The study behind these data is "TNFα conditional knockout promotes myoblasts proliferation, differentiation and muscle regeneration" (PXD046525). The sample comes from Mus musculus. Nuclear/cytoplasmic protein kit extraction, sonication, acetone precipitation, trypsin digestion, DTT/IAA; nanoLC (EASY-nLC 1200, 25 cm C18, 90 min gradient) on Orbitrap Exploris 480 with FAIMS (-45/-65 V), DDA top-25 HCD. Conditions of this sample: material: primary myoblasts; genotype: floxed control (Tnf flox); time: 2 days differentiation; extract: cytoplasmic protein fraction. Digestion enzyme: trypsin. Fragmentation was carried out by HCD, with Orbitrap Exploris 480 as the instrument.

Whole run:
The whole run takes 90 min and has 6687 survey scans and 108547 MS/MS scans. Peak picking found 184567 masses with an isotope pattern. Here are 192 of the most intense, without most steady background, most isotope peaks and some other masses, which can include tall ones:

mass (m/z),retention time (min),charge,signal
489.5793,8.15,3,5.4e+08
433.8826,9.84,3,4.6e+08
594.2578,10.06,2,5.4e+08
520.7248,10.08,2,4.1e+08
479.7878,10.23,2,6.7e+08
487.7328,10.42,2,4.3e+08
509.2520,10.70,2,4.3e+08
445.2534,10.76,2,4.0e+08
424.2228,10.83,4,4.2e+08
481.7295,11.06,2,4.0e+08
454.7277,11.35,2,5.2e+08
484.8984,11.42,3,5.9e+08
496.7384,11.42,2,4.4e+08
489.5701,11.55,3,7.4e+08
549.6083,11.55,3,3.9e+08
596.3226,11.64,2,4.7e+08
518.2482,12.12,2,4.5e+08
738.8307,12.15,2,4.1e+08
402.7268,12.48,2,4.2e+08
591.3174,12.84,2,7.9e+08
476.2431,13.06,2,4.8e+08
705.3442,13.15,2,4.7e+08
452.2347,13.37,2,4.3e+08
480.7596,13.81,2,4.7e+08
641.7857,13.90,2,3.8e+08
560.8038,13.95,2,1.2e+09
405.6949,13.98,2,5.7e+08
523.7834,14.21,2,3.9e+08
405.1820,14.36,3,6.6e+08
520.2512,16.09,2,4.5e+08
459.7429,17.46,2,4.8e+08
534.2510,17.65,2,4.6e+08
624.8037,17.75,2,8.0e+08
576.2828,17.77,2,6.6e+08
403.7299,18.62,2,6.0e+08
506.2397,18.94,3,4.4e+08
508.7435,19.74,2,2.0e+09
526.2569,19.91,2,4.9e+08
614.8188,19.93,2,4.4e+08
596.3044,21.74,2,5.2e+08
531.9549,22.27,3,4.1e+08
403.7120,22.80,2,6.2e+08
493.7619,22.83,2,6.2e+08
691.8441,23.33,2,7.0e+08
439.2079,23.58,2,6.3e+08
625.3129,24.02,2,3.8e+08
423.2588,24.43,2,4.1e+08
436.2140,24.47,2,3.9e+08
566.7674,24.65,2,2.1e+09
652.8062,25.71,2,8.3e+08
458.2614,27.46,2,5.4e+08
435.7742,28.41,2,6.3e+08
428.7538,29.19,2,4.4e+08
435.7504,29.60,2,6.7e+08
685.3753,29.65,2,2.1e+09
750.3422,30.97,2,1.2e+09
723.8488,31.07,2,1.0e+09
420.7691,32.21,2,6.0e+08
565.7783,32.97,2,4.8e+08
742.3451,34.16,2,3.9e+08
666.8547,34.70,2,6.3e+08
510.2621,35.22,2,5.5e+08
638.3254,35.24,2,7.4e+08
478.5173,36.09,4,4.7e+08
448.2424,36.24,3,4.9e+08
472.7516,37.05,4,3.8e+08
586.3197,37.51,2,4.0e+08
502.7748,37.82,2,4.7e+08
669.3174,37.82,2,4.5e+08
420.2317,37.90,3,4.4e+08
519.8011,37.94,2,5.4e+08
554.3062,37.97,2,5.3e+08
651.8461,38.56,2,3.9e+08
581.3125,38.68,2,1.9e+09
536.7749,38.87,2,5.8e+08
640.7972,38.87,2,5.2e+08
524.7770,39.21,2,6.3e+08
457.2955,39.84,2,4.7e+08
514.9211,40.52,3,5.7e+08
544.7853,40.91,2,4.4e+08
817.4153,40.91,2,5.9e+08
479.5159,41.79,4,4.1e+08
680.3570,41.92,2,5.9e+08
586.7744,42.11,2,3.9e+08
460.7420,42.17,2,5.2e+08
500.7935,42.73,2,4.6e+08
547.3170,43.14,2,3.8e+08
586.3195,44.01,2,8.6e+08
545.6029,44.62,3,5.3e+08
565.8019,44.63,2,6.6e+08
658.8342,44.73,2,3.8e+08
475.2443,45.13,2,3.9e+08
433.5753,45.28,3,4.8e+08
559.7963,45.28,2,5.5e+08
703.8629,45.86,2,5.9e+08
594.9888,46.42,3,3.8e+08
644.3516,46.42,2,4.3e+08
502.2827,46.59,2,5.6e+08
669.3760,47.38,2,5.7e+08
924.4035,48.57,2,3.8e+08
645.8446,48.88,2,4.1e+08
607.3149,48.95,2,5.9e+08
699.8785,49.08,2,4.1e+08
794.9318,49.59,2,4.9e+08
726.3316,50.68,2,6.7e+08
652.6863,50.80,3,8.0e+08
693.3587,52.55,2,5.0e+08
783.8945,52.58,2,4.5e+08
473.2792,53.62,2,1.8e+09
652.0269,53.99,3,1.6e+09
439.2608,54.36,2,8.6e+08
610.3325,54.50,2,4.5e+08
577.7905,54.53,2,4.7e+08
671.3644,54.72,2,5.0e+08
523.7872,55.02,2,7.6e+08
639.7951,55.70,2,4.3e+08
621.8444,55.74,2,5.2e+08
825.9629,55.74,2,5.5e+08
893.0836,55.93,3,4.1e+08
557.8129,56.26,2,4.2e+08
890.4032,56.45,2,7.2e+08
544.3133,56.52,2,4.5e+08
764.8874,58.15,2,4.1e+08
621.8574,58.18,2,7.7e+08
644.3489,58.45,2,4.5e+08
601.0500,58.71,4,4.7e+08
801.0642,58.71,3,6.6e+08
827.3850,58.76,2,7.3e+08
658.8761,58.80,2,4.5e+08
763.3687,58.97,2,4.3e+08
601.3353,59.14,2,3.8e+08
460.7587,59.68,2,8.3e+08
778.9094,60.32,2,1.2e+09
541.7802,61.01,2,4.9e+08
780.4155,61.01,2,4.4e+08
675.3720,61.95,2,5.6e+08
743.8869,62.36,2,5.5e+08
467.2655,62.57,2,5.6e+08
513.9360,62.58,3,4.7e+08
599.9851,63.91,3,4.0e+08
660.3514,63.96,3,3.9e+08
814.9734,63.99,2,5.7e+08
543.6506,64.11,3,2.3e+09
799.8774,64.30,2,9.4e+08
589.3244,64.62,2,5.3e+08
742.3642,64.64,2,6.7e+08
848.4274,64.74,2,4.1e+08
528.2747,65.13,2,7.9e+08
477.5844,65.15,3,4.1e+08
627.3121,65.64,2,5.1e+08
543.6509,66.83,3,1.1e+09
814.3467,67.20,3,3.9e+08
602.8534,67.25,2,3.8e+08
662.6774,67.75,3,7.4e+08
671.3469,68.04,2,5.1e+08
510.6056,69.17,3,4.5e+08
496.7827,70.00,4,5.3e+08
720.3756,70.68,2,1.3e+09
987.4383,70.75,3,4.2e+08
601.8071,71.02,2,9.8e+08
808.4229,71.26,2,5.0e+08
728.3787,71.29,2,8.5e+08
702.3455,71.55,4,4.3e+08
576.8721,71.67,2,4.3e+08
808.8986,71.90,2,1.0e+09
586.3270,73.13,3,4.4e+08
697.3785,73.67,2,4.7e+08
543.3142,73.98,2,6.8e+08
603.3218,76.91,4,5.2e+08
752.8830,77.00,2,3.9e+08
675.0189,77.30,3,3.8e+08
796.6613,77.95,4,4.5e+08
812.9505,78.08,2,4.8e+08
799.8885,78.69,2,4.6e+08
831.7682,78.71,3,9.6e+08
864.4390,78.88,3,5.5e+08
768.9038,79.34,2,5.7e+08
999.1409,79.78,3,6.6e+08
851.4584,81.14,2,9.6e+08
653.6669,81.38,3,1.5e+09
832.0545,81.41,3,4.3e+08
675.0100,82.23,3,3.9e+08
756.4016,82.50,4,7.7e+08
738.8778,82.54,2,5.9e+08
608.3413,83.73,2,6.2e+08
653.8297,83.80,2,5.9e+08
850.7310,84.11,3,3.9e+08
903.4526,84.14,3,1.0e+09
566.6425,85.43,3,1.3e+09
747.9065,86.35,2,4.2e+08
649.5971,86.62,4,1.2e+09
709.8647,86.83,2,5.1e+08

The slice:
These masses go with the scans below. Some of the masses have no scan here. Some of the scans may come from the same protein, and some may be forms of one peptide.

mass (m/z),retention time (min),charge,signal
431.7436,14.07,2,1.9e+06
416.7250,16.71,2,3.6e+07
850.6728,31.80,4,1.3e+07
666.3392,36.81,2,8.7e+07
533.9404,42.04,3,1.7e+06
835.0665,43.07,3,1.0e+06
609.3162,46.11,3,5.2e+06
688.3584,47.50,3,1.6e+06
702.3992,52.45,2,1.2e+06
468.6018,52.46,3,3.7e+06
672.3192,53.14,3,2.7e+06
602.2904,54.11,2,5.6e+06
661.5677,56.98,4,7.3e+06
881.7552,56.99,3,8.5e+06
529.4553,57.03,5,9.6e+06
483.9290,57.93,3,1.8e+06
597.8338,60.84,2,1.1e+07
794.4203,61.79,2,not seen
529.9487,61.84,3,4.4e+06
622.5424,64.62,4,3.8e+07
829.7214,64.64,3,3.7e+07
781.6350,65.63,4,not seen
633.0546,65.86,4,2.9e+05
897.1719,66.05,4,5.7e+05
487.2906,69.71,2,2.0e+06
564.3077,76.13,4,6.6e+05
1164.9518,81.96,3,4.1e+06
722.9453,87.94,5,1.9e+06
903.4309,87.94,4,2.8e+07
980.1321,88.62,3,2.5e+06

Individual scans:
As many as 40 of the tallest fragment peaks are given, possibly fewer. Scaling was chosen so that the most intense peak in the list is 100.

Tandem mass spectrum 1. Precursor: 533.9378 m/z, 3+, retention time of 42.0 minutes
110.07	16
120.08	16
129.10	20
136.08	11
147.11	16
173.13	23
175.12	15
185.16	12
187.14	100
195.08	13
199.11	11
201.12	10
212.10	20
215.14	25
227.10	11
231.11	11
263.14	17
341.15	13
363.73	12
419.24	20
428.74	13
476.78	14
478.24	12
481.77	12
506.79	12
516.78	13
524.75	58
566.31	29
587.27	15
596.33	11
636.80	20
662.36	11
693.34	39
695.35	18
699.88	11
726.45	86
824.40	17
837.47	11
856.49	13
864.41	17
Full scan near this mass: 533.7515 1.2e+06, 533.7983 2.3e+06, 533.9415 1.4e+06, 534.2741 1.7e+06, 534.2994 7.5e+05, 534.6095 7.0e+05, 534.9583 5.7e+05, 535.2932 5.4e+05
Best hit: TIIVDGHSVEELC[+57.0215]K (75%)
From: Transketolase (Tkt, P40142), if the peptide is right
Identified fragments: [(110.07, "imm H"), (129.10, "y1-H2O"), (147.11, "y1"), (187.14, "a2"), (215.14, "b2"), (587.27, "y10++"), (636.80, "y11++"), (693.34, "y12++"), (864.41, "y7")]

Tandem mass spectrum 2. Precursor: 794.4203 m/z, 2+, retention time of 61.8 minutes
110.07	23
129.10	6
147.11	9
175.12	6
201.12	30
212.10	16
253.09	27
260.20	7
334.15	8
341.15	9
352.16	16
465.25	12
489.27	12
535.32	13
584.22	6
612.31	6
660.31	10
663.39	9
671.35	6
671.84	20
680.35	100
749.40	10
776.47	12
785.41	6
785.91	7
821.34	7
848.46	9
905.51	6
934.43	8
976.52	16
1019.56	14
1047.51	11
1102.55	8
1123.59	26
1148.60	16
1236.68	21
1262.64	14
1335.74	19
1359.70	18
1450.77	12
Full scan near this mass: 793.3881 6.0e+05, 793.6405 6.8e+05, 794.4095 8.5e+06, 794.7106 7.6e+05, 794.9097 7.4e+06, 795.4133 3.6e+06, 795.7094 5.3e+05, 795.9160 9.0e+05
Best hit: HDVLFQVTQFPTR (99%)
From: Chondroitin sulfate proteoglycan 4 (Cspg4, Q8VHY0)
Identified fragments: [(110.07, "imm H"), (175.12, "y1"), (253.09, "b2"), (334.15, "b3-H2O"), (352.16, "b3"), (465.25, "b4"), (612.31, "b5"), (749.40, "y6"), (785.41, "parent-H2O++"), (785.91, "parent-H2O++ 13C"), (848.46, "y7"), (976.52, "y8"), (1123.59, "y9"), (1236.68, "y10"), (1335.74, "y11"), (1450.77, "y12")]
Likely also present: DIPNENELQFQIK (2+, m/z 794.41): y1 147.11, y2 260.20, y4 535.32, y6 776.47, y7 905.51, y8 1019.56, y9 1148.60, y10 1262.64, y11 1359.70

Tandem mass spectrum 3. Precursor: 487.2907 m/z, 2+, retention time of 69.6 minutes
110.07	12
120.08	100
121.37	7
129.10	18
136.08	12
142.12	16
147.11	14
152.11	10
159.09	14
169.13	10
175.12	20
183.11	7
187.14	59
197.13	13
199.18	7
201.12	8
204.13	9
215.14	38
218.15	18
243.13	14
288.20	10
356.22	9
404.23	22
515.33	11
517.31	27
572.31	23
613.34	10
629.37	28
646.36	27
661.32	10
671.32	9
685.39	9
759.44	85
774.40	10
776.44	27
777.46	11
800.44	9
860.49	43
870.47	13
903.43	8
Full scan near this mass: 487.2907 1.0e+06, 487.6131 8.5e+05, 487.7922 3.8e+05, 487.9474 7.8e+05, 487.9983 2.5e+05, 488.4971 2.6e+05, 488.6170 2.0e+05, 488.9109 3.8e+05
Best hit: LTLELWAK (99%)
From: Chondroitin sulfate proteoglycan 4 (Cspg4, Q8VHY0)
Identified fragments: [(129.10, "y1-H2O"), (147.11, "y1"), (159.09, "imm W"), (187.14, "a2"), (197.13, "b2-H2O"), (201.12, "y2-NH3"), (215.14, "b2"), (218.15, "y2"), (243.13, "int. LE"), (356.22, "int. LEL"), (404.23, "y3"), (517.31, "y4"), (646.36, "y5"), (759.44, "y6"), (860.49, "y7")]

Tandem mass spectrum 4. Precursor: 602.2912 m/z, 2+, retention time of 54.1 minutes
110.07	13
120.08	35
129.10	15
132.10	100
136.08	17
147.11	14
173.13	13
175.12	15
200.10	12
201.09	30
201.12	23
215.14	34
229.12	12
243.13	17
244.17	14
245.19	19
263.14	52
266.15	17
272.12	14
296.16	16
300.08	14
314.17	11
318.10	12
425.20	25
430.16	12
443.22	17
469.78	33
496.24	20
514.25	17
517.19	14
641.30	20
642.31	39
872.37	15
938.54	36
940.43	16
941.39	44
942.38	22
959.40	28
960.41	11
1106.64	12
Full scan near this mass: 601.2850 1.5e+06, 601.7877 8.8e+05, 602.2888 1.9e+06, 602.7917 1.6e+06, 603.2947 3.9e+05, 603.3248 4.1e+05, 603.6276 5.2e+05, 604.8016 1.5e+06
Best hit: ELAEAQDDSIL (99%)
From: ATP synthase F(0) complex subunit e, mitochondrial (Atp5me, Q06185)
Identified fragments: [(132.10, "y1"), (173.13, "int. SI-CO"), (200.10, "int. AQ"), (201.09, "int. AE"), (201.12, "int. SI"), (215.14, "a2"), (243.13, "b2"), (245.19, "y2"), (272.12, "int. AEA"), (296.16, "b3-H2O"), (300.08, "int. DDS-H2O"), (314.17, "b3"), (318.10, "int. DDS"), (425.20, "b4-H2O"), (430.16, "int. AQDD"), (443.22, "b4"), (496.24, "b5-H2O"), (514.25, "b5"), (642.31, "b6"), (872.37, "b8"), (941.39, "b9-H2O"), (942.38, "b9-NH3"), (959.40, "b9")]

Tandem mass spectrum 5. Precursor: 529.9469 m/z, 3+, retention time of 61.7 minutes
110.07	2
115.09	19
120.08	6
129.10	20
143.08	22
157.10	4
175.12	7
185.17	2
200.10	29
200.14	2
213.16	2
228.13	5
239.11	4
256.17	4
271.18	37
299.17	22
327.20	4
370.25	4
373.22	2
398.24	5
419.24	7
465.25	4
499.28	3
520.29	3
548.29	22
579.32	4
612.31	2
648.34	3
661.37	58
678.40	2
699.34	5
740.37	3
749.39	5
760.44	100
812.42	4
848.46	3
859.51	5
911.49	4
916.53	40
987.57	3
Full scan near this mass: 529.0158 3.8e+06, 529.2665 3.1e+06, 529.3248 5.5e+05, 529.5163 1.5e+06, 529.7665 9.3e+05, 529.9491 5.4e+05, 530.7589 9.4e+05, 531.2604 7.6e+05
The same neutral mass as scan 2, at another charge and at about the same time. Shared peaks include scan 2's b4, b5, y1, y6 and y7.
Best hit: HDVLFQVTQFPTR (90%)
From: Chondroitin sulfate proteoglycan 4 (Cspg4, Q8VHY0)
Identified fragments: [(110.07, "imm H"), (120.08, "imm F"), (175.12, "y1"), (373.22, "y3"), (465.25, "b4"), (520.29, "y4"), (612.31, "b5"), (648.34, "y5"), (740.37, "b6"), (749.39, "y6"), (848.46, "y7")]
Likely also present: AAGVVLEMIR (2+, m/z 529.81): b2 143.08, b3 200.10, b4 299.17, b5 398.24, y3 419.24, y4 548.29, y5 661.37, y6 760.44, y7 859.51, y8 916.53, y9 987.57

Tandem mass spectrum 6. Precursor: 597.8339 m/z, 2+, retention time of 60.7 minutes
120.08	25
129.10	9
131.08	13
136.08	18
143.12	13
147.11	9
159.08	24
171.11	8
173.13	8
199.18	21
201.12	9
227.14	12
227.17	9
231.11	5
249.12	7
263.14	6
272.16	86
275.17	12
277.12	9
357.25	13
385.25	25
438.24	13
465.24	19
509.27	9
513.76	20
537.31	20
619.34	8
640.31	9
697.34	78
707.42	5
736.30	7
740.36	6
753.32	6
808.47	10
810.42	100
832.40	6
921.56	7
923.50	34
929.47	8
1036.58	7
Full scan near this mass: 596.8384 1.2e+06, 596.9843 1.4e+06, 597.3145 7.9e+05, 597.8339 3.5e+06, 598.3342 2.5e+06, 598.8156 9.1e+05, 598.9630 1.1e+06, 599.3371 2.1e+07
Best hit: SALIIGMAYGAK (99%)
From: ATP synthase F(0) complex subunit e, mitochondrial (Atp5me, Q06185)
Identified fragments: [(129.10, "y1-H2O"), (131.08, "a2"), (136.08, "imm Y"), (143.12, "int. IG-CO"), (147.11, "y1"), (159.08, "b2"), (171.11, "int. IG"), (199.18, "int. LI-CO"), (201.12, "y2-NH3"), (227.17, "int. LI"), (272.16, "b3"), (275.17, "y3"), (357.25, "a4"), (385.25, "b4"), (438.24, "y4"), (509.27, "y5"), (697.34, "y7"), (810.42, "y8"), (923.50, "y9")]

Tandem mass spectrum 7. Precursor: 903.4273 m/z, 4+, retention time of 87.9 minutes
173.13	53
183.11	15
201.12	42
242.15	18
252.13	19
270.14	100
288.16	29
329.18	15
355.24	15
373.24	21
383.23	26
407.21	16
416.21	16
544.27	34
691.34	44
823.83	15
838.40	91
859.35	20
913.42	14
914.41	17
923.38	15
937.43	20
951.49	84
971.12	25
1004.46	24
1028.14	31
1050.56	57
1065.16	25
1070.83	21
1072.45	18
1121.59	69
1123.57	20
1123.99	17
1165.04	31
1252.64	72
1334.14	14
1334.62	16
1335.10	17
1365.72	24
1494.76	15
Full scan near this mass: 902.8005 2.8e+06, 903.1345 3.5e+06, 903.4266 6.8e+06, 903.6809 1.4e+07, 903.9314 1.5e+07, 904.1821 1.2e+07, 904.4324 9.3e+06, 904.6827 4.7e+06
Best hit: ISSIQATTAAGSGHPTSC[+57.0215]C[+57.0215]SAAEIMAVLFFHTMR (99%)
From: Transketolase (Tkt, P40142)
Identified fragments: [(173.13, "a2"), (183.11, "b2-H2O"), (201.12, "b2"), (242.15, "int. IQ"), (270.14, "b3-H2O"), (288.16, "b3"), (329.18, "int. SIQ"), (383.23, "b4-H2O"), (407.21, "y3"), (416.21, "int. SSIQ"), (544.27, "y4"), (691.34, "y5"), (838.40, "y6"), (913.42, "y25+++"), (951.49, "y7"), (1004.46, "y28+++"), (1028.14, "y29+++"), (1050.56, "y8"), (1070.83, "y30+++"), (1121.59, "y9"), (1165.04, "y20++"), (1252.64, "y10"), (1365.72, "y11"), (1494.76, "y12")]

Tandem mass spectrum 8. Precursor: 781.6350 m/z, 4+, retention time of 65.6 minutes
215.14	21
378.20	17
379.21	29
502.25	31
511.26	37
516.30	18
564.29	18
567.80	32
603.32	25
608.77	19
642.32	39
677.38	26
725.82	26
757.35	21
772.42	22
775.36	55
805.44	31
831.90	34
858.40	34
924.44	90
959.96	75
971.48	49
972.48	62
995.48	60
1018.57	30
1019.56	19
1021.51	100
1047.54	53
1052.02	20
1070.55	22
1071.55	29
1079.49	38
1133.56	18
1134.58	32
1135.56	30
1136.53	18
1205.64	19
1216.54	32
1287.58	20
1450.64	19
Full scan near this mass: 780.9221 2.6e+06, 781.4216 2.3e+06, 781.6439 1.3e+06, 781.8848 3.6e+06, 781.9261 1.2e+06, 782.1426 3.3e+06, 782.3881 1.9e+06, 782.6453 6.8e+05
Best hit: RPYFLQSELAAGQLVYAHGGGGTQQDGFR (90%)
From: Chondroitin sulfate proteoglycan 4 (Cspg4, Q8VHY0)
Identified fragments: [(379.21, "y3"), (502.25, "b8-H2O++"), (511.26, "b8++"), (564.29, "b4"), (567.80, "b9++"), (603.32, "b10++"), (608.77, "y12++"), (677.38, "b5"), (725.82, "y14++"), (775.36, "y15++"), (805.44, "b6"), (831.90, "y16++"), (924.44, "y18++"), (959.96, "y19++"), (995.48, "y20++"), (1021.51, "b8"), (1052.02, "y21++"), (1071.55, "b20-NH3++"), (1079.49, "y11"), (1134.58, "b9"), (1205.64, "b10"), (1216.54, "y12"), (1287.58, "y13"), (1450.64, "y14")]
Likely also present: LYTLVLTDPDAPSR (2+, m/z 780.92): b3 378.20, y6 642.32, y7 757.35, y8 858.40, y9 971.48, y10 1070.55

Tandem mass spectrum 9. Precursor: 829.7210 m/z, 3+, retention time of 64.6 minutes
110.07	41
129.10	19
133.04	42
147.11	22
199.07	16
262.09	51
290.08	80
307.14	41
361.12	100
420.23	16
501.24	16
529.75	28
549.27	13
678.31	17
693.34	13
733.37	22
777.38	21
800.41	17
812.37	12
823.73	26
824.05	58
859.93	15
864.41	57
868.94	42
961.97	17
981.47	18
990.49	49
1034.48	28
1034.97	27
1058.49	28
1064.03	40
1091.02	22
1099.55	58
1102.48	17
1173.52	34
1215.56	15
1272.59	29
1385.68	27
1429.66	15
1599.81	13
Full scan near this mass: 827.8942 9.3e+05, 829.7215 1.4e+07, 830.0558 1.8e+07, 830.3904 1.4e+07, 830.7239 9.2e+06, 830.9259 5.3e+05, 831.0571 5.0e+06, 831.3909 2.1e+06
Best hit: C[+57.0215]EAFGWHTIIVDGHSVEELC[+57.0215]K (99%)
From: Transketolase (Tkt, P40142)
Identified fragments: [(110.07, "imm H"), (129.10, "y1-H2O"), (133.04, "a1"), (147.11, "y1"), (262.09, "a2"), (290.08, "b2"), (307.14, "y2"), (361.12, "b3"), (420.23, "y3"), (501.24, "y8++"), (529.75, "y9++"), (549.27, "y4"), (678.31, "y5"), (693.34, "y12++"), (733.37, "y19+++"), (777.38, "y6"), (800.41, "y14++"), (812.37, "b14++"), (824.05, "parent-NH3+++"), (859.93, "y15-H2O++"), (864.41, "y7"), (868.94, "y15++"), (961.97, "y16++"), (990.49, "y17++"), (1058.49, "y9"), (1064.03, "y18++"), (1099.55, "y19++"), (1102.48, "b9"), (1173.52, "y10"), (1215.56, "b10"), (1272.59, "y11"), (1385.68, "y12"), (1429.66, "b12"), (1599.81, "y14")]

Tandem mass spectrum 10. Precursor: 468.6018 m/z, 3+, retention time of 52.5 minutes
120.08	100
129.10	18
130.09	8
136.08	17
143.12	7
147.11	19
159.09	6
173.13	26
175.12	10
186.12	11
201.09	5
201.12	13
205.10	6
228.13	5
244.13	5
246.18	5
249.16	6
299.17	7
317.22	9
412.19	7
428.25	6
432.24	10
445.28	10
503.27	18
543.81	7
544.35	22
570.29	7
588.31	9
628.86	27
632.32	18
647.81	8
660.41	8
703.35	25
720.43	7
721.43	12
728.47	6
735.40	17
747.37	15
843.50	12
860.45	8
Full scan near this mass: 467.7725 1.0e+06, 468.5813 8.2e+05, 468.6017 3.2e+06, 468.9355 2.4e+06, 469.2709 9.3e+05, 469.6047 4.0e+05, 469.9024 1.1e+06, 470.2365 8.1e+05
Best hit: FGIDKDAIVQAVK (99%)
From: Transketolase (Tkt, P40142)
Identified fragments: [(120.08, "imm F"), (129.10, "y1-H2O"), (130.09, "y1-NH3"), (147.11, "y1"), (205.10, "b2"), (228.13, "int. VQ"), (244.13, "int. DK"), (246.18, "y2"), (299.17, "int. VQA"), (317.22, "y3"), (428.25, "y4-NH3"), (445.28, "y4"), (543.81, "y10++"), (544.35, "y5"), (628.86, "y12++"), (728.47, "y7"), (747.37, "b7"), (843.50, "y8"), (860.45, "b8")]

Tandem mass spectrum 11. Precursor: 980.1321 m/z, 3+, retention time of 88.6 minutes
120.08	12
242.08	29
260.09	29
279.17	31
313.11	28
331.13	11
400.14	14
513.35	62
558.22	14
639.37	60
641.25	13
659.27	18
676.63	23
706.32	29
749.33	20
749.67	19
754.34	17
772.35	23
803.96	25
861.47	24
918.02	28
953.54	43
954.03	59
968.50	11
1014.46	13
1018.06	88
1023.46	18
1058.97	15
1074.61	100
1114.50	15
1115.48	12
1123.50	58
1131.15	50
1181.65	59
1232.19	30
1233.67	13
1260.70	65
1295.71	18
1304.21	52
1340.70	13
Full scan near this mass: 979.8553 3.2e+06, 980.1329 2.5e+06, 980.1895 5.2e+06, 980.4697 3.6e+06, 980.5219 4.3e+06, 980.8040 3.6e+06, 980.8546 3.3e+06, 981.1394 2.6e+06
Best hit: ISSIQATTAAGSGHPTSC[+57.0215]C[+57.0215]SAAEIMAVLF (60%)
From: Transketolase (Tkt, P40142), if the peptide is right
Identified fragments: [(120.08, "imm F"), (279.17, "y2"), (1014.46, "b21-H2O++"), (1023.46, "b21++"), (1058.97, "b22++"), (1114.50, "b23-H2O++"), (1123.50, "b23++")]

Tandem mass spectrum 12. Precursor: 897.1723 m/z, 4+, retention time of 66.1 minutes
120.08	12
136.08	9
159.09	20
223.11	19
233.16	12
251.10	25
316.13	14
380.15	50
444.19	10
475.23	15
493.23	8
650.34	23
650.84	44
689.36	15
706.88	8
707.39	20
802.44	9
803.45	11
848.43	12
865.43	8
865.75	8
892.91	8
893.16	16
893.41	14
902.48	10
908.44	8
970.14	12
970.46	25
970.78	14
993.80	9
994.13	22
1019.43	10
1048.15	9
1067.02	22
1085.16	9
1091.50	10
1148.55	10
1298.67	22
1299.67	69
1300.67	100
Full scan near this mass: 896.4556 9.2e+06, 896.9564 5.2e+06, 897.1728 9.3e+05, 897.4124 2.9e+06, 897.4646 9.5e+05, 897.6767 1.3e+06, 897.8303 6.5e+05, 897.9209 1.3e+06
Best hit: WEQYAGEQGLQYPAHLISLSASHSDSPEAEER (90%)
From: Serine/threonine-protein kinase D1 (Prkd1, Q62101)
Identified fragments: [(136.08, "imm Y"), (159.09, "imm W"), (316.13, "b2"), (444.19, "b3"), (865.43, "y24+++"), (892.91, "parent-NH3++++"), (893.16, "parent-NH3++++ 13C"), (893.41, "parent-NH3++++ 13C2"), (970.14, "y27+++"), (993.80, "y28+++"), (994.13, "y28+++ 13C"), (1019.43, "y9"), (1048.15, "y29+++"), (1067.02, "y20++"), (1148.55, "y21++")]

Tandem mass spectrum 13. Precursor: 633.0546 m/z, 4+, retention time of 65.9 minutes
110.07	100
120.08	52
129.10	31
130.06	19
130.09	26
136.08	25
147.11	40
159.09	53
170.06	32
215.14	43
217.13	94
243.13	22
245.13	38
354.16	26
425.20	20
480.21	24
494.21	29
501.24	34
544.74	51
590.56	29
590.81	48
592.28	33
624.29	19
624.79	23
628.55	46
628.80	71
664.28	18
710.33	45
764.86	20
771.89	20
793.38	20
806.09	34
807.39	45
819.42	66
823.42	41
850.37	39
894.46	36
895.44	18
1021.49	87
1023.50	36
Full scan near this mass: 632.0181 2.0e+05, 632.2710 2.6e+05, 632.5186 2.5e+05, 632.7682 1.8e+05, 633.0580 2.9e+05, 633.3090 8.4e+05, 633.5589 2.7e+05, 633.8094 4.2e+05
Best hit: RCEAFGWHTIIVDGHSVEELCK (90%)
From: Transketolase (Tkt, P40142)
Identified fragments: [(110.07, "imm H"), (120.08, "imm F"), (129.10, "y1-H2O"), (130.09, "y1-NH3"), (147.11, "y1"), (159.09, "imm W"), (215.14, "int. TI"), (243.13, "int. EL"), (494.21, "b8++"), (501.24, "y9++"), (544.74, "b9++"), (592.28, "b10-H2O++"), (628.55, "parent-H2O++++"), (628.80, "parent-NH3++++"), (664.28, "b6"), (764.86, "b13++"), (771.89, "y14++"), (793.38, "b14++"), (807.39, "y7"), (850.37, "b7")]

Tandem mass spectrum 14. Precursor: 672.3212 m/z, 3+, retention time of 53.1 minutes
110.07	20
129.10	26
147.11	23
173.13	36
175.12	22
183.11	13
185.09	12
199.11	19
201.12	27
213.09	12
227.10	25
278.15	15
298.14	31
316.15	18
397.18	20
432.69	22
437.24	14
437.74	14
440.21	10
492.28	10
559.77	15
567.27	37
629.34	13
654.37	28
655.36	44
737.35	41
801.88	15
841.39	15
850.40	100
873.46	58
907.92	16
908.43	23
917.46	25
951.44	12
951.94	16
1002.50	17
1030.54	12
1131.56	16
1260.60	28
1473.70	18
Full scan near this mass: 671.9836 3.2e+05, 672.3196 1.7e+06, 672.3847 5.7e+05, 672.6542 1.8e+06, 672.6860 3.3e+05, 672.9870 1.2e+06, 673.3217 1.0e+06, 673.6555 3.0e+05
Best hit: LSDPEGGVEEEPFHTIMK (99%)
From: Condensin complex subunit 1 (Ncapd2, Q8K2Z4)
Identified fragments: [(110.07, "imm H"), (129.10, "y1-H2O"), (147.11, "y1"), (173.13, "a2"), (183.11, "b2-H2O"), (185.09, "int. DP-CO"), (199.11, "int. PE-CO"), (201.12, "b2"), (213.09, "int. DP"), (227.10, "int. PE"), (278.15, "y2"), (298.14, "b3-H2O"), (316.15, "b3"), (437.24, "y7++"), (437.74, "y7++ 13C"), (440.21, "int. PEGGV"), (492.28, "y4"), (567.27, "y15+++"), (629.34, "y5"), (737.35, "y13++"), (801.88, "y14++"), (841.39, "y15-H2O++"), (850.40, "y15++"), (873.46, "y7"), (907.92, "y16++"), (908.43, "y16++ 13C"), (951.44, "y17++"), (951.94, "y17++ 13C"), (1002.50, "y8"), (1131.56, "y9"), (1260.60, "y10"), (1473.70, "y13")]

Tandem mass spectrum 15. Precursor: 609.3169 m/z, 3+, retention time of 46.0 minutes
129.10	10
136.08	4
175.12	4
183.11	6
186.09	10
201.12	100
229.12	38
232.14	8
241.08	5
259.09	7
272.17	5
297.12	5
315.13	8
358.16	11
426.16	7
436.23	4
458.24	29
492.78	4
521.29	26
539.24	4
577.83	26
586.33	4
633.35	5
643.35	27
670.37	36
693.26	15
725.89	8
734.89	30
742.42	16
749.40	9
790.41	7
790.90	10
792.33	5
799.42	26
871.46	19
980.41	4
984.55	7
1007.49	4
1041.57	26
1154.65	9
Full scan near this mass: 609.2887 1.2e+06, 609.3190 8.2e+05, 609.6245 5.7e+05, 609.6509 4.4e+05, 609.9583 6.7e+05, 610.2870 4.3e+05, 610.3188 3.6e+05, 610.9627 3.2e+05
Best hit: DLEEGQLGLEVGKPEGR (99%)
From: Chondroitin sulfate proteoglycan 4 (Cspg4, Q8VHY0)
Identified fragments: [(175.12, "y1"), (186.09, "int. GQ"), (201.12, "a2"), (229.12, "b2"), (232.14, "y2"), (241.08, "int. EE-H2O"), (259.09, "int. EE"), (297.12, "int. EGQ-H2O"), (315.13, "int. EGQ"), (358.16, "b3"), (436.23, "y8++"), (458.24, "y4"), (492.78, "y9++"), (521.29, "y10++"), (577.83, "y11++"), (586.33, "y5"), (633.35, "y12-NH3++"), (643.35, "y6"), (670.37, "y13++"), (725.89, "y14-H2O++"), (734.89, "y14++"), (742.42, "y7"), (790.41, "y15-H2O++"), (790.90, "y15-NH3++"), (799.42, "y15++"), (871.46, "y8"), (984.55, "y9"), (1041.57, "y10"), (1154.65, "y11")]
Likely also present: KFWSSLPSTVC[+57.0215]NDER (3+, m/z 609.29): y5 693.26, b6 749.40, y6 792.33, y8 980.41

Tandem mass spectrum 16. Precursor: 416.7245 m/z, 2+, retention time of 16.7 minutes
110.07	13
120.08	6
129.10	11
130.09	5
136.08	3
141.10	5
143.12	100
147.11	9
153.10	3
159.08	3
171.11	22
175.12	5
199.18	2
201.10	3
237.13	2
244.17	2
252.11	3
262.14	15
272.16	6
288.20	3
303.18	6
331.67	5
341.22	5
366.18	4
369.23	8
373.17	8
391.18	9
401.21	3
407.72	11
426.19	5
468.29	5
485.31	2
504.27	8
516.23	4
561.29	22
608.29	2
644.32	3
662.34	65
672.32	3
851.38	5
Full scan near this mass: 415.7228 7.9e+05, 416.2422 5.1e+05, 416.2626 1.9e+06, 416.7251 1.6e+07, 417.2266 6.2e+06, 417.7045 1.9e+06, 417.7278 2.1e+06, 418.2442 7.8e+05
Best hit: GITGIEDK (99%)
From: Transketolase (Tkt, P40142)
Identified fragments: [(129.10, "y1-H2O"), (130.09, "y1-NH3"), (143.12, "a2"), (147.11, "y1"), (153.10, "b2-H2O"), (159.08, "int. TG"), (171.11, "b2"), (244.17, "a3"), (262.14, "y2"), (272.16, "b3"), (331.67, "y6++"), (373.17, "y3-H2O"), (391.18, "y3"), (401.21, "int. TGIE"), (407.72, "parent-H2O++"), (504.27, "y4"), (561.29, "y5"), (644.32, "y6-H2O"), (662.34, "y6")]

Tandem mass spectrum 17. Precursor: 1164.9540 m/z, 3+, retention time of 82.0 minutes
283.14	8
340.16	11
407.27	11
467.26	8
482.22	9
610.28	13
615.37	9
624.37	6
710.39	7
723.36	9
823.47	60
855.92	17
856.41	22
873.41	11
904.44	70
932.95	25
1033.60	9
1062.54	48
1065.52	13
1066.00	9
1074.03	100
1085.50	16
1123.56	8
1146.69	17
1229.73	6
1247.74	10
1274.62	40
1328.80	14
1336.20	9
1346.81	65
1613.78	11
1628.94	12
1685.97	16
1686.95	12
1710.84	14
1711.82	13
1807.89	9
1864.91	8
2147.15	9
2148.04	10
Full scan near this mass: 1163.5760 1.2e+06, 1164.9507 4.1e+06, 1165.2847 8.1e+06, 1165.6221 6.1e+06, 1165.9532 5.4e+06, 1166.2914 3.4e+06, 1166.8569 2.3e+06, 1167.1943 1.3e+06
Best hit: KVEPGQAIPLITVPGQGPPPGGQPDPELLQFC[+57.0215]R (90%)
From: Chondroitin sulfate proteoglycan 4 (Cspg4, Q8VHY0)
Identified fragments: [(283.14, "int. PGQ"), (340.16, "int. PGQG"), (467.26, "int. PGQAI"), (482.22, "y3"), (610.28, "y4"), (615.37, "b12-H2O++"), (624.37, "b12++"), (710.39, "b7"), (723.36, "y5"), (823.47, "b8"), (855.92, "y15++"), (856.41, "y15++ 13C"), (904.44, "y16++"), (932.95, "y17++"), (1033.60, "b10"), (1062.54, "y8"), (1065.52, "y20-NH3++"), (1074.03, "y20++"), (1123.56, "y21++"), (1146.69, "b11"), (1229.73, "b12-H2O"), (1247.74, "b12"), (1274.62, "y10"), (1328.80, "b13-H2O"), (1346.81, "b13"), (1613.78, "y14"), (1628.94, "b16"), (1685.97, "b17"), (1710.84, "y15"), (1807.89, "y16"), (1864.91, "y17")]

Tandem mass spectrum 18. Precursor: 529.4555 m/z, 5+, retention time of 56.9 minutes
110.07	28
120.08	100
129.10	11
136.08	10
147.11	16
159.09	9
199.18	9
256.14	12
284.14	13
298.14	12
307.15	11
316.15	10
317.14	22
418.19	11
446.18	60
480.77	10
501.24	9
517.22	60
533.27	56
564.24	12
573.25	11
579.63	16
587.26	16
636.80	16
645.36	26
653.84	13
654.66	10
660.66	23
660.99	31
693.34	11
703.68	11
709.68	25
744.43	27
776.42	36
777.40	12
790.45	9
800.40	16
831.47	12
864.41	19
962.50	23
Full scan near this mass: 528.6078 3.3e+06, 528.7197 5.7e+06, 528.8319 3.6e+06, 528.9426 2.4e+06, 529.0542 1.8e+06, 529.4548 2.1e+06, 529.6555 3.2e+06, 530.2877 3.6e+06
Relative to scan 9, the neutral mass is about 156.10 Da heavier. Shared peaks include that scan's y1, y2, y7, y8++, y12++ and y14++. Shifted by that mass: scan 9's b2 to 446.18 (b3 here), b3 to 517.22 (b4 here).
Best hit: RC[+57.0215]EAFGWHTIIVDGHSVEELC[+57.0215]K (99%)
From: Transketolase (Tkt, P40142)
Identified fragments: [(110.07, "imm H"), (120.08, "imm F"), (129.10, "y1-H2O"), (147.11, "y1"), (159.09, "imm W"), (298.14, "int. SVE-H2O"), (307.15, "y2"), (316.15, "int. SVE"), (317.14, "b2"), (418.19, "a3"), (446.18, "b3"), (501.24, "y8++"), (517.22, "b4"), (564.24, "b9-H2O++"), (573.25, "b9++"), (579.63, "y15+++"), (587.26, "y10++"), (636.80, "y11++"), (660.66, "y17+++"), (660.99, "y17+++ 13C"), (693.34, "y12++"), (709.68, "y18+++"), (800.40, "y14++"), (864.41, "y7")]

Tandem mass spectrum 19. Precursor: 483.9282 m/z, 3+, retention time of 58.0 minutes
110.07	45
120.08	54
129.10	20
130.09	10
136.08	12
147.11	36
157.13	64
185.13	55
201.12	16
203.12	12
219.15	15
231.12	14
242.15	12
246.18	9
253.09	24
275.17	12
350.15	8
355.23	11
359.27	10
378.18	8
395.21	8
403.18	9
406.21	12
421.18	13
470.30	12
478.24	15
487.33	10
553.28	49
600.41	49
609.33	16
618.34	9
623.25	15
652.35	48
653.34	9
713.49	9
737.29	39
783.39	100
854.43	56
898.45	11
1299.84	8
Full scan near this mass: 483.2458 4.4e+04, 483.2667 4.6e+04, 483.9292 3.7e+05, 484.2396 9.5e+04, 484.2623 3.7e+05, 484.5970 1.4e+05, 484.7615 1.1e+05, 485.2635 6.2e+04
Best hit: HDPASDNILQLVK (99%)
From: Serine/threonine-protein kinase D1 (Prkd1, Q62101)
Identified fragments: [(110.07, "imm H"), (129.10, "y1-H2O"), (130.09, "y1-NH3"), (147.11, "y1"), (246.18, "y2"), (253.09, "b2"), (350.15, "b3"), (355.23, "int. ILQ"), (359.27, "y3"), (403.18, "b4-H2O"), (421.18, "b4"), (470.30, "y4-NH3"), (487.33, "y4"), (600.41, "y5"), (623.25, "b6"), (713.49, "y6"), (737.29, "b7")]

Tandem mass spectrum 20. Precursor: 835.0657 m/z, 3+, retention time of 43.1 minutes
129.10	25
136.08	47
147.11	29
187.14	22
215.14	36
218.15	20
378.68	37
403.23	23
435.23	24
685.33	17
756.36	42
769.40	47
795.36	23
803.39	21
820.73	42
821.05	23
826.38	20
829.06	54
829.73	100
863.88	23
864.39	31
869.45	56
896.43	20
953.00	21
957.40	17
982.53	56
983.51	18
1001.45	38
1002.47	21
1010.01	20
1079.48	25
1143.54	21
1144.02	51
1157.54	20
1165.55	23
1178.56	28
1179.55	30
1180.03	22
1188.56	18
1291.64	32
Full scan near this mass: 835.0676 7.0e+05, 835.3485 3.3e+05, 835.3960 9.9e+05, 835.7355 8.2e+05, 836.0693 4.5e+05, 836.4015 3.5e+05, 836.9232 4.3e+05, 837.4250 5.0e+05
Best hit: TSRPENAIIYSNNEDFQVGQAK, carrying a sodium ion in place of a proton (+21.982 Da) at an undetermined site (90%)
From: Transketolase (Tkt, P40142)
Identified fragments: [(129.10, "y1-H2O"), (136.08, "imm Y"), (147.11, "y1"), (218.15, "y2"), (378.68, "b7++"), (403.23, "y4"), (435.23, "b8++"), (685.33, "b6"), (756.36, "b7"), (829.06, "parent-H2O+++"), (863.88, "b15++"), (864.39, "b15++ 13C"), (869.45, "b8"), (982.53, "b9"), (1001.45, "b17++"), (1079.48, "b19++"), (1157.54, "y10")]

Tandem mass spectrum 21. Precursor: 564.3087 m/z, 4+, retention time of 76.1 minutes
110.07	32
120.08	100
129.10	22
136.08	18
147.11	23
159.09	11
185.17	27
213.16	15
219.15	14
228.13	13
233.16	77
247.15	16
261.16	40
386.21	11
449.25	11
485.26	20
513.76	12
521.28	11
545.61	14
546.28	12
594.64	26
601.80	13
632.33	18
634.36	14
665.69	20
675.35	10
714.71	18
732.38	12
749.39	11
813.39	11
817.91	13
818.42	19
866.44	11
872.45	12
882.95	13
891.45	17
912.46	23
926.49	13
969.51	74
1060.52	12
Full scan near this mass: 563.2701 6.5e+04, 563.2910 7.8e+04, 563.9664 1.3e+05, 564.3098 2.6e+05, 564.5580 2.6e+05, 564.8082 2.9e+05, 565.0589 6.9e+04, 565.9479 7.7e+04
Best hit: IFVIFHDTQALPTHLITC[+57.0215]K (99%)
From: Protein mono-ADP-ribosyltransferase PARP10 (Parp10, Q8CIE4)
Identified fragments: [(110.07, "imm H"), (120.08, "imm F"), (129.10, "y1-H2O"), (147.11, "y1"), (185.17, "int. VI-CO"), (213.16, "int. VI"), (219.15, "int. FV-CO"), (233.16, "a2"), (247.15, "int. FV"), (261.16, "b2"), (386.21, "y6++"), (449.25, "int. LPTH"), (485.26, "y8++"), (521.28, "y4"), (545.61, "y14+++"), (594.64, "y15+++"), (632.33, "y16+++"), (634.36, "y5"), (749.39, "y13++"), (817.91, "y14++"), (818.42, "y14++ 13C"), (872.45, "b7"), (882.95, "y15-NH3++"), (891.45, "y15++"), (969.51, "y8")]

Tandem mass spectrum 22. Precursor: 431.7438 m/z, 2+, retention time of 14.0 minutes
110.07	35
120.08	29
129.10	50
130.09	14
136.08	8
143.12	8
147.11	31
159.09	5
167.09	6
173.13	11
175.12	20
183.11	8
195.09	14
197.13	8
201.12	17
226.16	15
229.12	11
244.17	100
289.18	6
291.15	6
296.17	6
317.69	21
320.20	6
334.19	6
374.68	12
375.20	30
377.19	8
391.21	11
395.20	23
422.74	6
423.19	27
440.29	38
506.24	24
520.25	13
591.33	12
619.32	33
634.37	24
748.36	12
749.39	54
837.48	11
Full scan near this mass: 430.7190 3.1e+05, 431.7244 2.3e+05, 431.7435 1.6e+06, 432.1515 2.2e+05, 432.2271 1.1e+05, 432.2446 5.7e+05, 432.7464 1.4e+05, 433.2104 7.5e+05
Best hit: LDGHPVPK (99%)
From: Transketolase (Tkt, P40142)
Identified fragments: [(110.07, "imm H"), (129.10, "y1-H2O"), (130.09, "y1-NH3"), (147.11, "y1"), (167.09, "int. GH-CO"), (195.09, "int. GH"), (197.13, "int. PV"), (201.12, "a2"), (226.16, "y2-H2O"), (229.12, "b2"), (244.17, "y2"), (289.18, "y5++"), (317.69, "y6++"), (334.19, "int. HPV"), (375.20, "y7++"), (391.21, "int. GHPV"), (395.20, "a4"), (422.74, "parent-H2O++"), (423.19, "b4"), (440.29, "y4"), (520.25, "b5"), (619.32, "b6"), (634.37, "y6"), (749.39, "y7")]

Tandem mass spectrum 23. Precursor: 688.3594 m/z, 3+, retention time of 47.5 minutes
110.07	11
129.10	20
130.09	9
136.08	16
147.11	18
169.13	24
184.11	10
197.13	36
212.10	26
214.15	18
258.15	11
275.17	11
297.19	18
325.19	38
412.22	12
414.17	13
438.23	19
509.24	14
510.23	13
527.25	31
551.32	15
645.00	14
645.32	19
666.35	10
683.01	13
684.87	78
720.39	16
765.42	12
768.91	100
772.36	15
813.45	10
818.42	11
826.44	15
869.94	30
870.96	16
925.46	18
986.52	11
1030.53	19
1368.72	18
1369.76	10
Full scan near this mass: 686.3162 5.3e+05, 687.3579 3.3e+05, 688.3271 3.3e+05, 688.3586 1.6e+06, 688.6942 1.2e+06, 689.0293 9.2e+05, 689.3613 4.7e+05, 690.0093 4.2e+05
Best hit: [+26.0157]-LGQSDPAPLQHQVDIYQK (90%)
From: Transketolase (Tkt, P40142)
Identified fragments: [(110.07, "imm H"), (129.10, "y1-H2O"), (130.09, "y1-NH3"), (136.08, "imm Y"), (147.11, "y1"), (169.13, "a2"), (197.13, "b2"), (258.15, "y2-NH3"), (275.17, "y2"), (297.19, "a3"), (325.19, "b3"), (412.22, "b4"), (438.23, "y3"), (509.24, "b5-H2O"), (527.25, "b5"), (551.32, "y4"), (666.35, "y5"), (684.87, "y11++"), (720.39, "y12++"), (765.42, "y6"), (768.91, "y13++"), (826.44, "y14++"), (869.94, "y15++"), (925.46, "y16-NH3++"), (1030.53, "y8"), (1368.72, "y11")]

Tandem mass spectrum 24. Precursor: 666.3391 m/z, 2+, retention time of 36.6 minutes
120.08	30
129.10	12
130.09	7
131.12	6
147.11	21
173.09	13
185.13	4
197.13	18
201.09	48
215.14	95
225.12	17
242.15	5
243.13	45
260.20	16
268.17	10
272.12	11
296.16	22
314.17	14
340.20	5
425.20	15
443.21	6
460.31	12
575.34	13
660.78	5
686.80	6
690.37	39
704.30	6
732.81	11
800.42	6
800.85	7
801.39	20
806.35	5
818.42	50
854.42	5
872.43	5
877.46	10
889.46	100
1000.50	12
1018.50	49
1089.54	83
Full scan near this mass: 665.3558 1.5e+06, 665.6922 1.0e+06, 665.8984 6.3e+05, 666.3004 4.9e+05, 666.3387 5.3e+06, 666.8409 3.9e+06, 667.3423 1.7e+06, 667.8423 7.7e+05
Compared with scan 4, this peptide measures about 128.10 Da heavier. Shared peaks include that scan's b2, b3 and b4. Shifted by that mass: that scan's y1 to 260.20 (y2 here).
Best hit: ELAEAQDDSILK (99%)
From: ATP synthase F(0) complex subunit e, mitochondrial (Atp5me, Q06185)
Identified fragments: [(129.10, "y1-H2O"), (130.09, "y1-NH3"), (147.11, "y1"), (173.09, "int. AE-CO"), (185.13, "int. LA"), (201.09, "int. AE"), (215.14, "a2"), (225.12, "b2-H2O"), (243.13, "b2"), (260.20, "y2"), (272.12, "int. AEA"), (296.16, "b3-H2O"), (314.17, "b3"), (425.20, "b4-H2O"), (443.21, "b4"), (460.31, "y4"), (575.34, "y5"), (690.37, "y6"), (800.42, "y7-H2O"), (801.39, "y7-NH3"), (818.42, "y7"), (872.43, "y8-NH3"), (889.46, "y8"), (1000.50, "y9-H2O"), (1018.50, "y9"), (1089.54, "y10")]

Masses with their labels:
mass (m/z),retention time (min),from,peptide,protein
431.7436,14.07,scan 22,LDGHPVPK,Tkt
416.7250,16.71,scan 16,GITGIEDK,Tkt
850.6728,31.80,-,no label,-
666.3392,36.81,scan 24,ELAEAQDDSILK,Atp5me
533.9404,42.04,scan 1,TIIVDGHSVEELC[+57.0215]K (uncertain),"Tkt, if the peptide is right"
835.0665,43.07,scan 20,"TSRPENAIIYSNNEDFQVGQAK, carrying a sodium ion in place of a proton (+21.982 Da) at an undetermined site",Tkt
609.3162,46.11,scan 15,DLEEGQLGLEVGKPEGR,Cspg4
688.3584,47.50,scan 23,[+26.0157]-LGQSDPAPLQHQVDIYQK,Tkt
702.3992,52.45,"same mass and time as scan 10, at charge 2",FGIDKDAIVQAVK,Tkt
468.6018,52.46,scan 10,FGIDKDAIVQAVK,Tkt
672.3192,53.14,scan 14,LSDPEGGVEEEPFHTIMK,Ncapd2
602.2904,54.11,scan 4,ELAEAQDDSIL,Atp5me
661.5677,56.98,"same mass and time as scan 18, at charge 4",RC[+57.0215]EAFGWHTIIVDGHSVEELC[+57.0215]K,Tkt
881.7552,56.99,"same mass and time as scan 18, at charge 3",RC[+57.0215]EAFGWHTIIVDGHSVEELC[+57.0215]K,Tkt
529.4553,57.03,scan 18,RC[+57.0215]EAFGWHTIIVDGHSVEELC[+57.0215]K,Tkt
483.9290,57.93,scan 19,HDPASDNILQLVK,Prkd1
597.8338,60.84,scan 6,SALIIGMAYGAK,Atp5me
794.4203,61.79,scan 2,HDVLFQVTQFPTR,Cspg4
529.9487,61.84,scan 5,HDVLFQVTQFPTR,Cspg4
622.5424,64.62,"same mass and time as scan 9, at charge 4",C[+57.0215]EAFGWHTIIVDGHSVEELC[+57.0215]K,Tkt
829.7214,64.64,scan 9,C[+57.0215]EAFGWHTIIVDGHSVEELC[+57.0215]K,Tkt
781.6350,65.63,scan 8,RPYFLQSELAAGQLVYAHGGGGTQQDGFR,Cspg4
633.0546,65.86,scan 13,RCEAFGWHTIIVDGHSVEELCK,Tkt
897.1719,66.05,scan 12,WEQYAGEQGLQYPAHLISLSASHSDSPEAEER,Prkd1
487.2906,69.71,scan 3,LTLELWAK,Cspg4
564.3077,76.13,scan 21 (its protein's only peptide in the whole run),IFVIFHDTQALPTHLITC[+57.0215]K,Parp10 (rests on one peptide)
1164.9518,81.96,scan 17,KVEPGQAIPLITVPGQGPPPGGQPDPELLQFC[+57.0215]R,Cspg4
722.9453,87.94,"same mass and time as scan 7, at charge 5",ISSIQATTAAGSGHPTSC[+57.0215]C[+57.0215]SAAEIMAVLFFHTMR,Tkt
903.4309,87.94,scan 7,ISSIQATTAAGSGHPTSC[+57.0215]C[+57.0215]SAAEIMAVLFFHTMR,Tkt
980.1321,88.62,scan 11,ISSIQATTAAGSGHPTSC[+57.0215]C[+57.0215]SAAEIMAVLF (uncertain),"Tkt, if the peptide is right"

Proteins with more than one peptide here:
- Scans 2, 3, 5, 8, 15 and 17: 5 peptides of Chondroitin sulfate proteoglycan 4 (Cspg4, Q8VHY0). These scans cover residues 1750-1762, 1776-1804, 2122-2138, 2147-2154 and 2282-2314 of its 2327 residues.
- Scans 4, 6 and 24: 3 peptides of ATP synthase F(0) complex subunit e, mitochondrial (Atp5me, Q06185). These scans cover residues 17-28 and 60-71 of its 71 residues.
- Scans 7, 9, 10, 13, 16, 18, 20, 22 and 23: 8 peptides of Transketolase (Tkt, P40142). These scans cover residues 24-57, 107-114, 187-226, 247-254, 472-493 and 605-617 of its 623 residues. Scans 1 and 11 may belong here too.
- Scans 12 and 19: 2 peptides of Serine/threonine-protein kinase D1 (Prkd1, Q62101). These scans cover residues 104-116 and 875-906 of its 918 residues.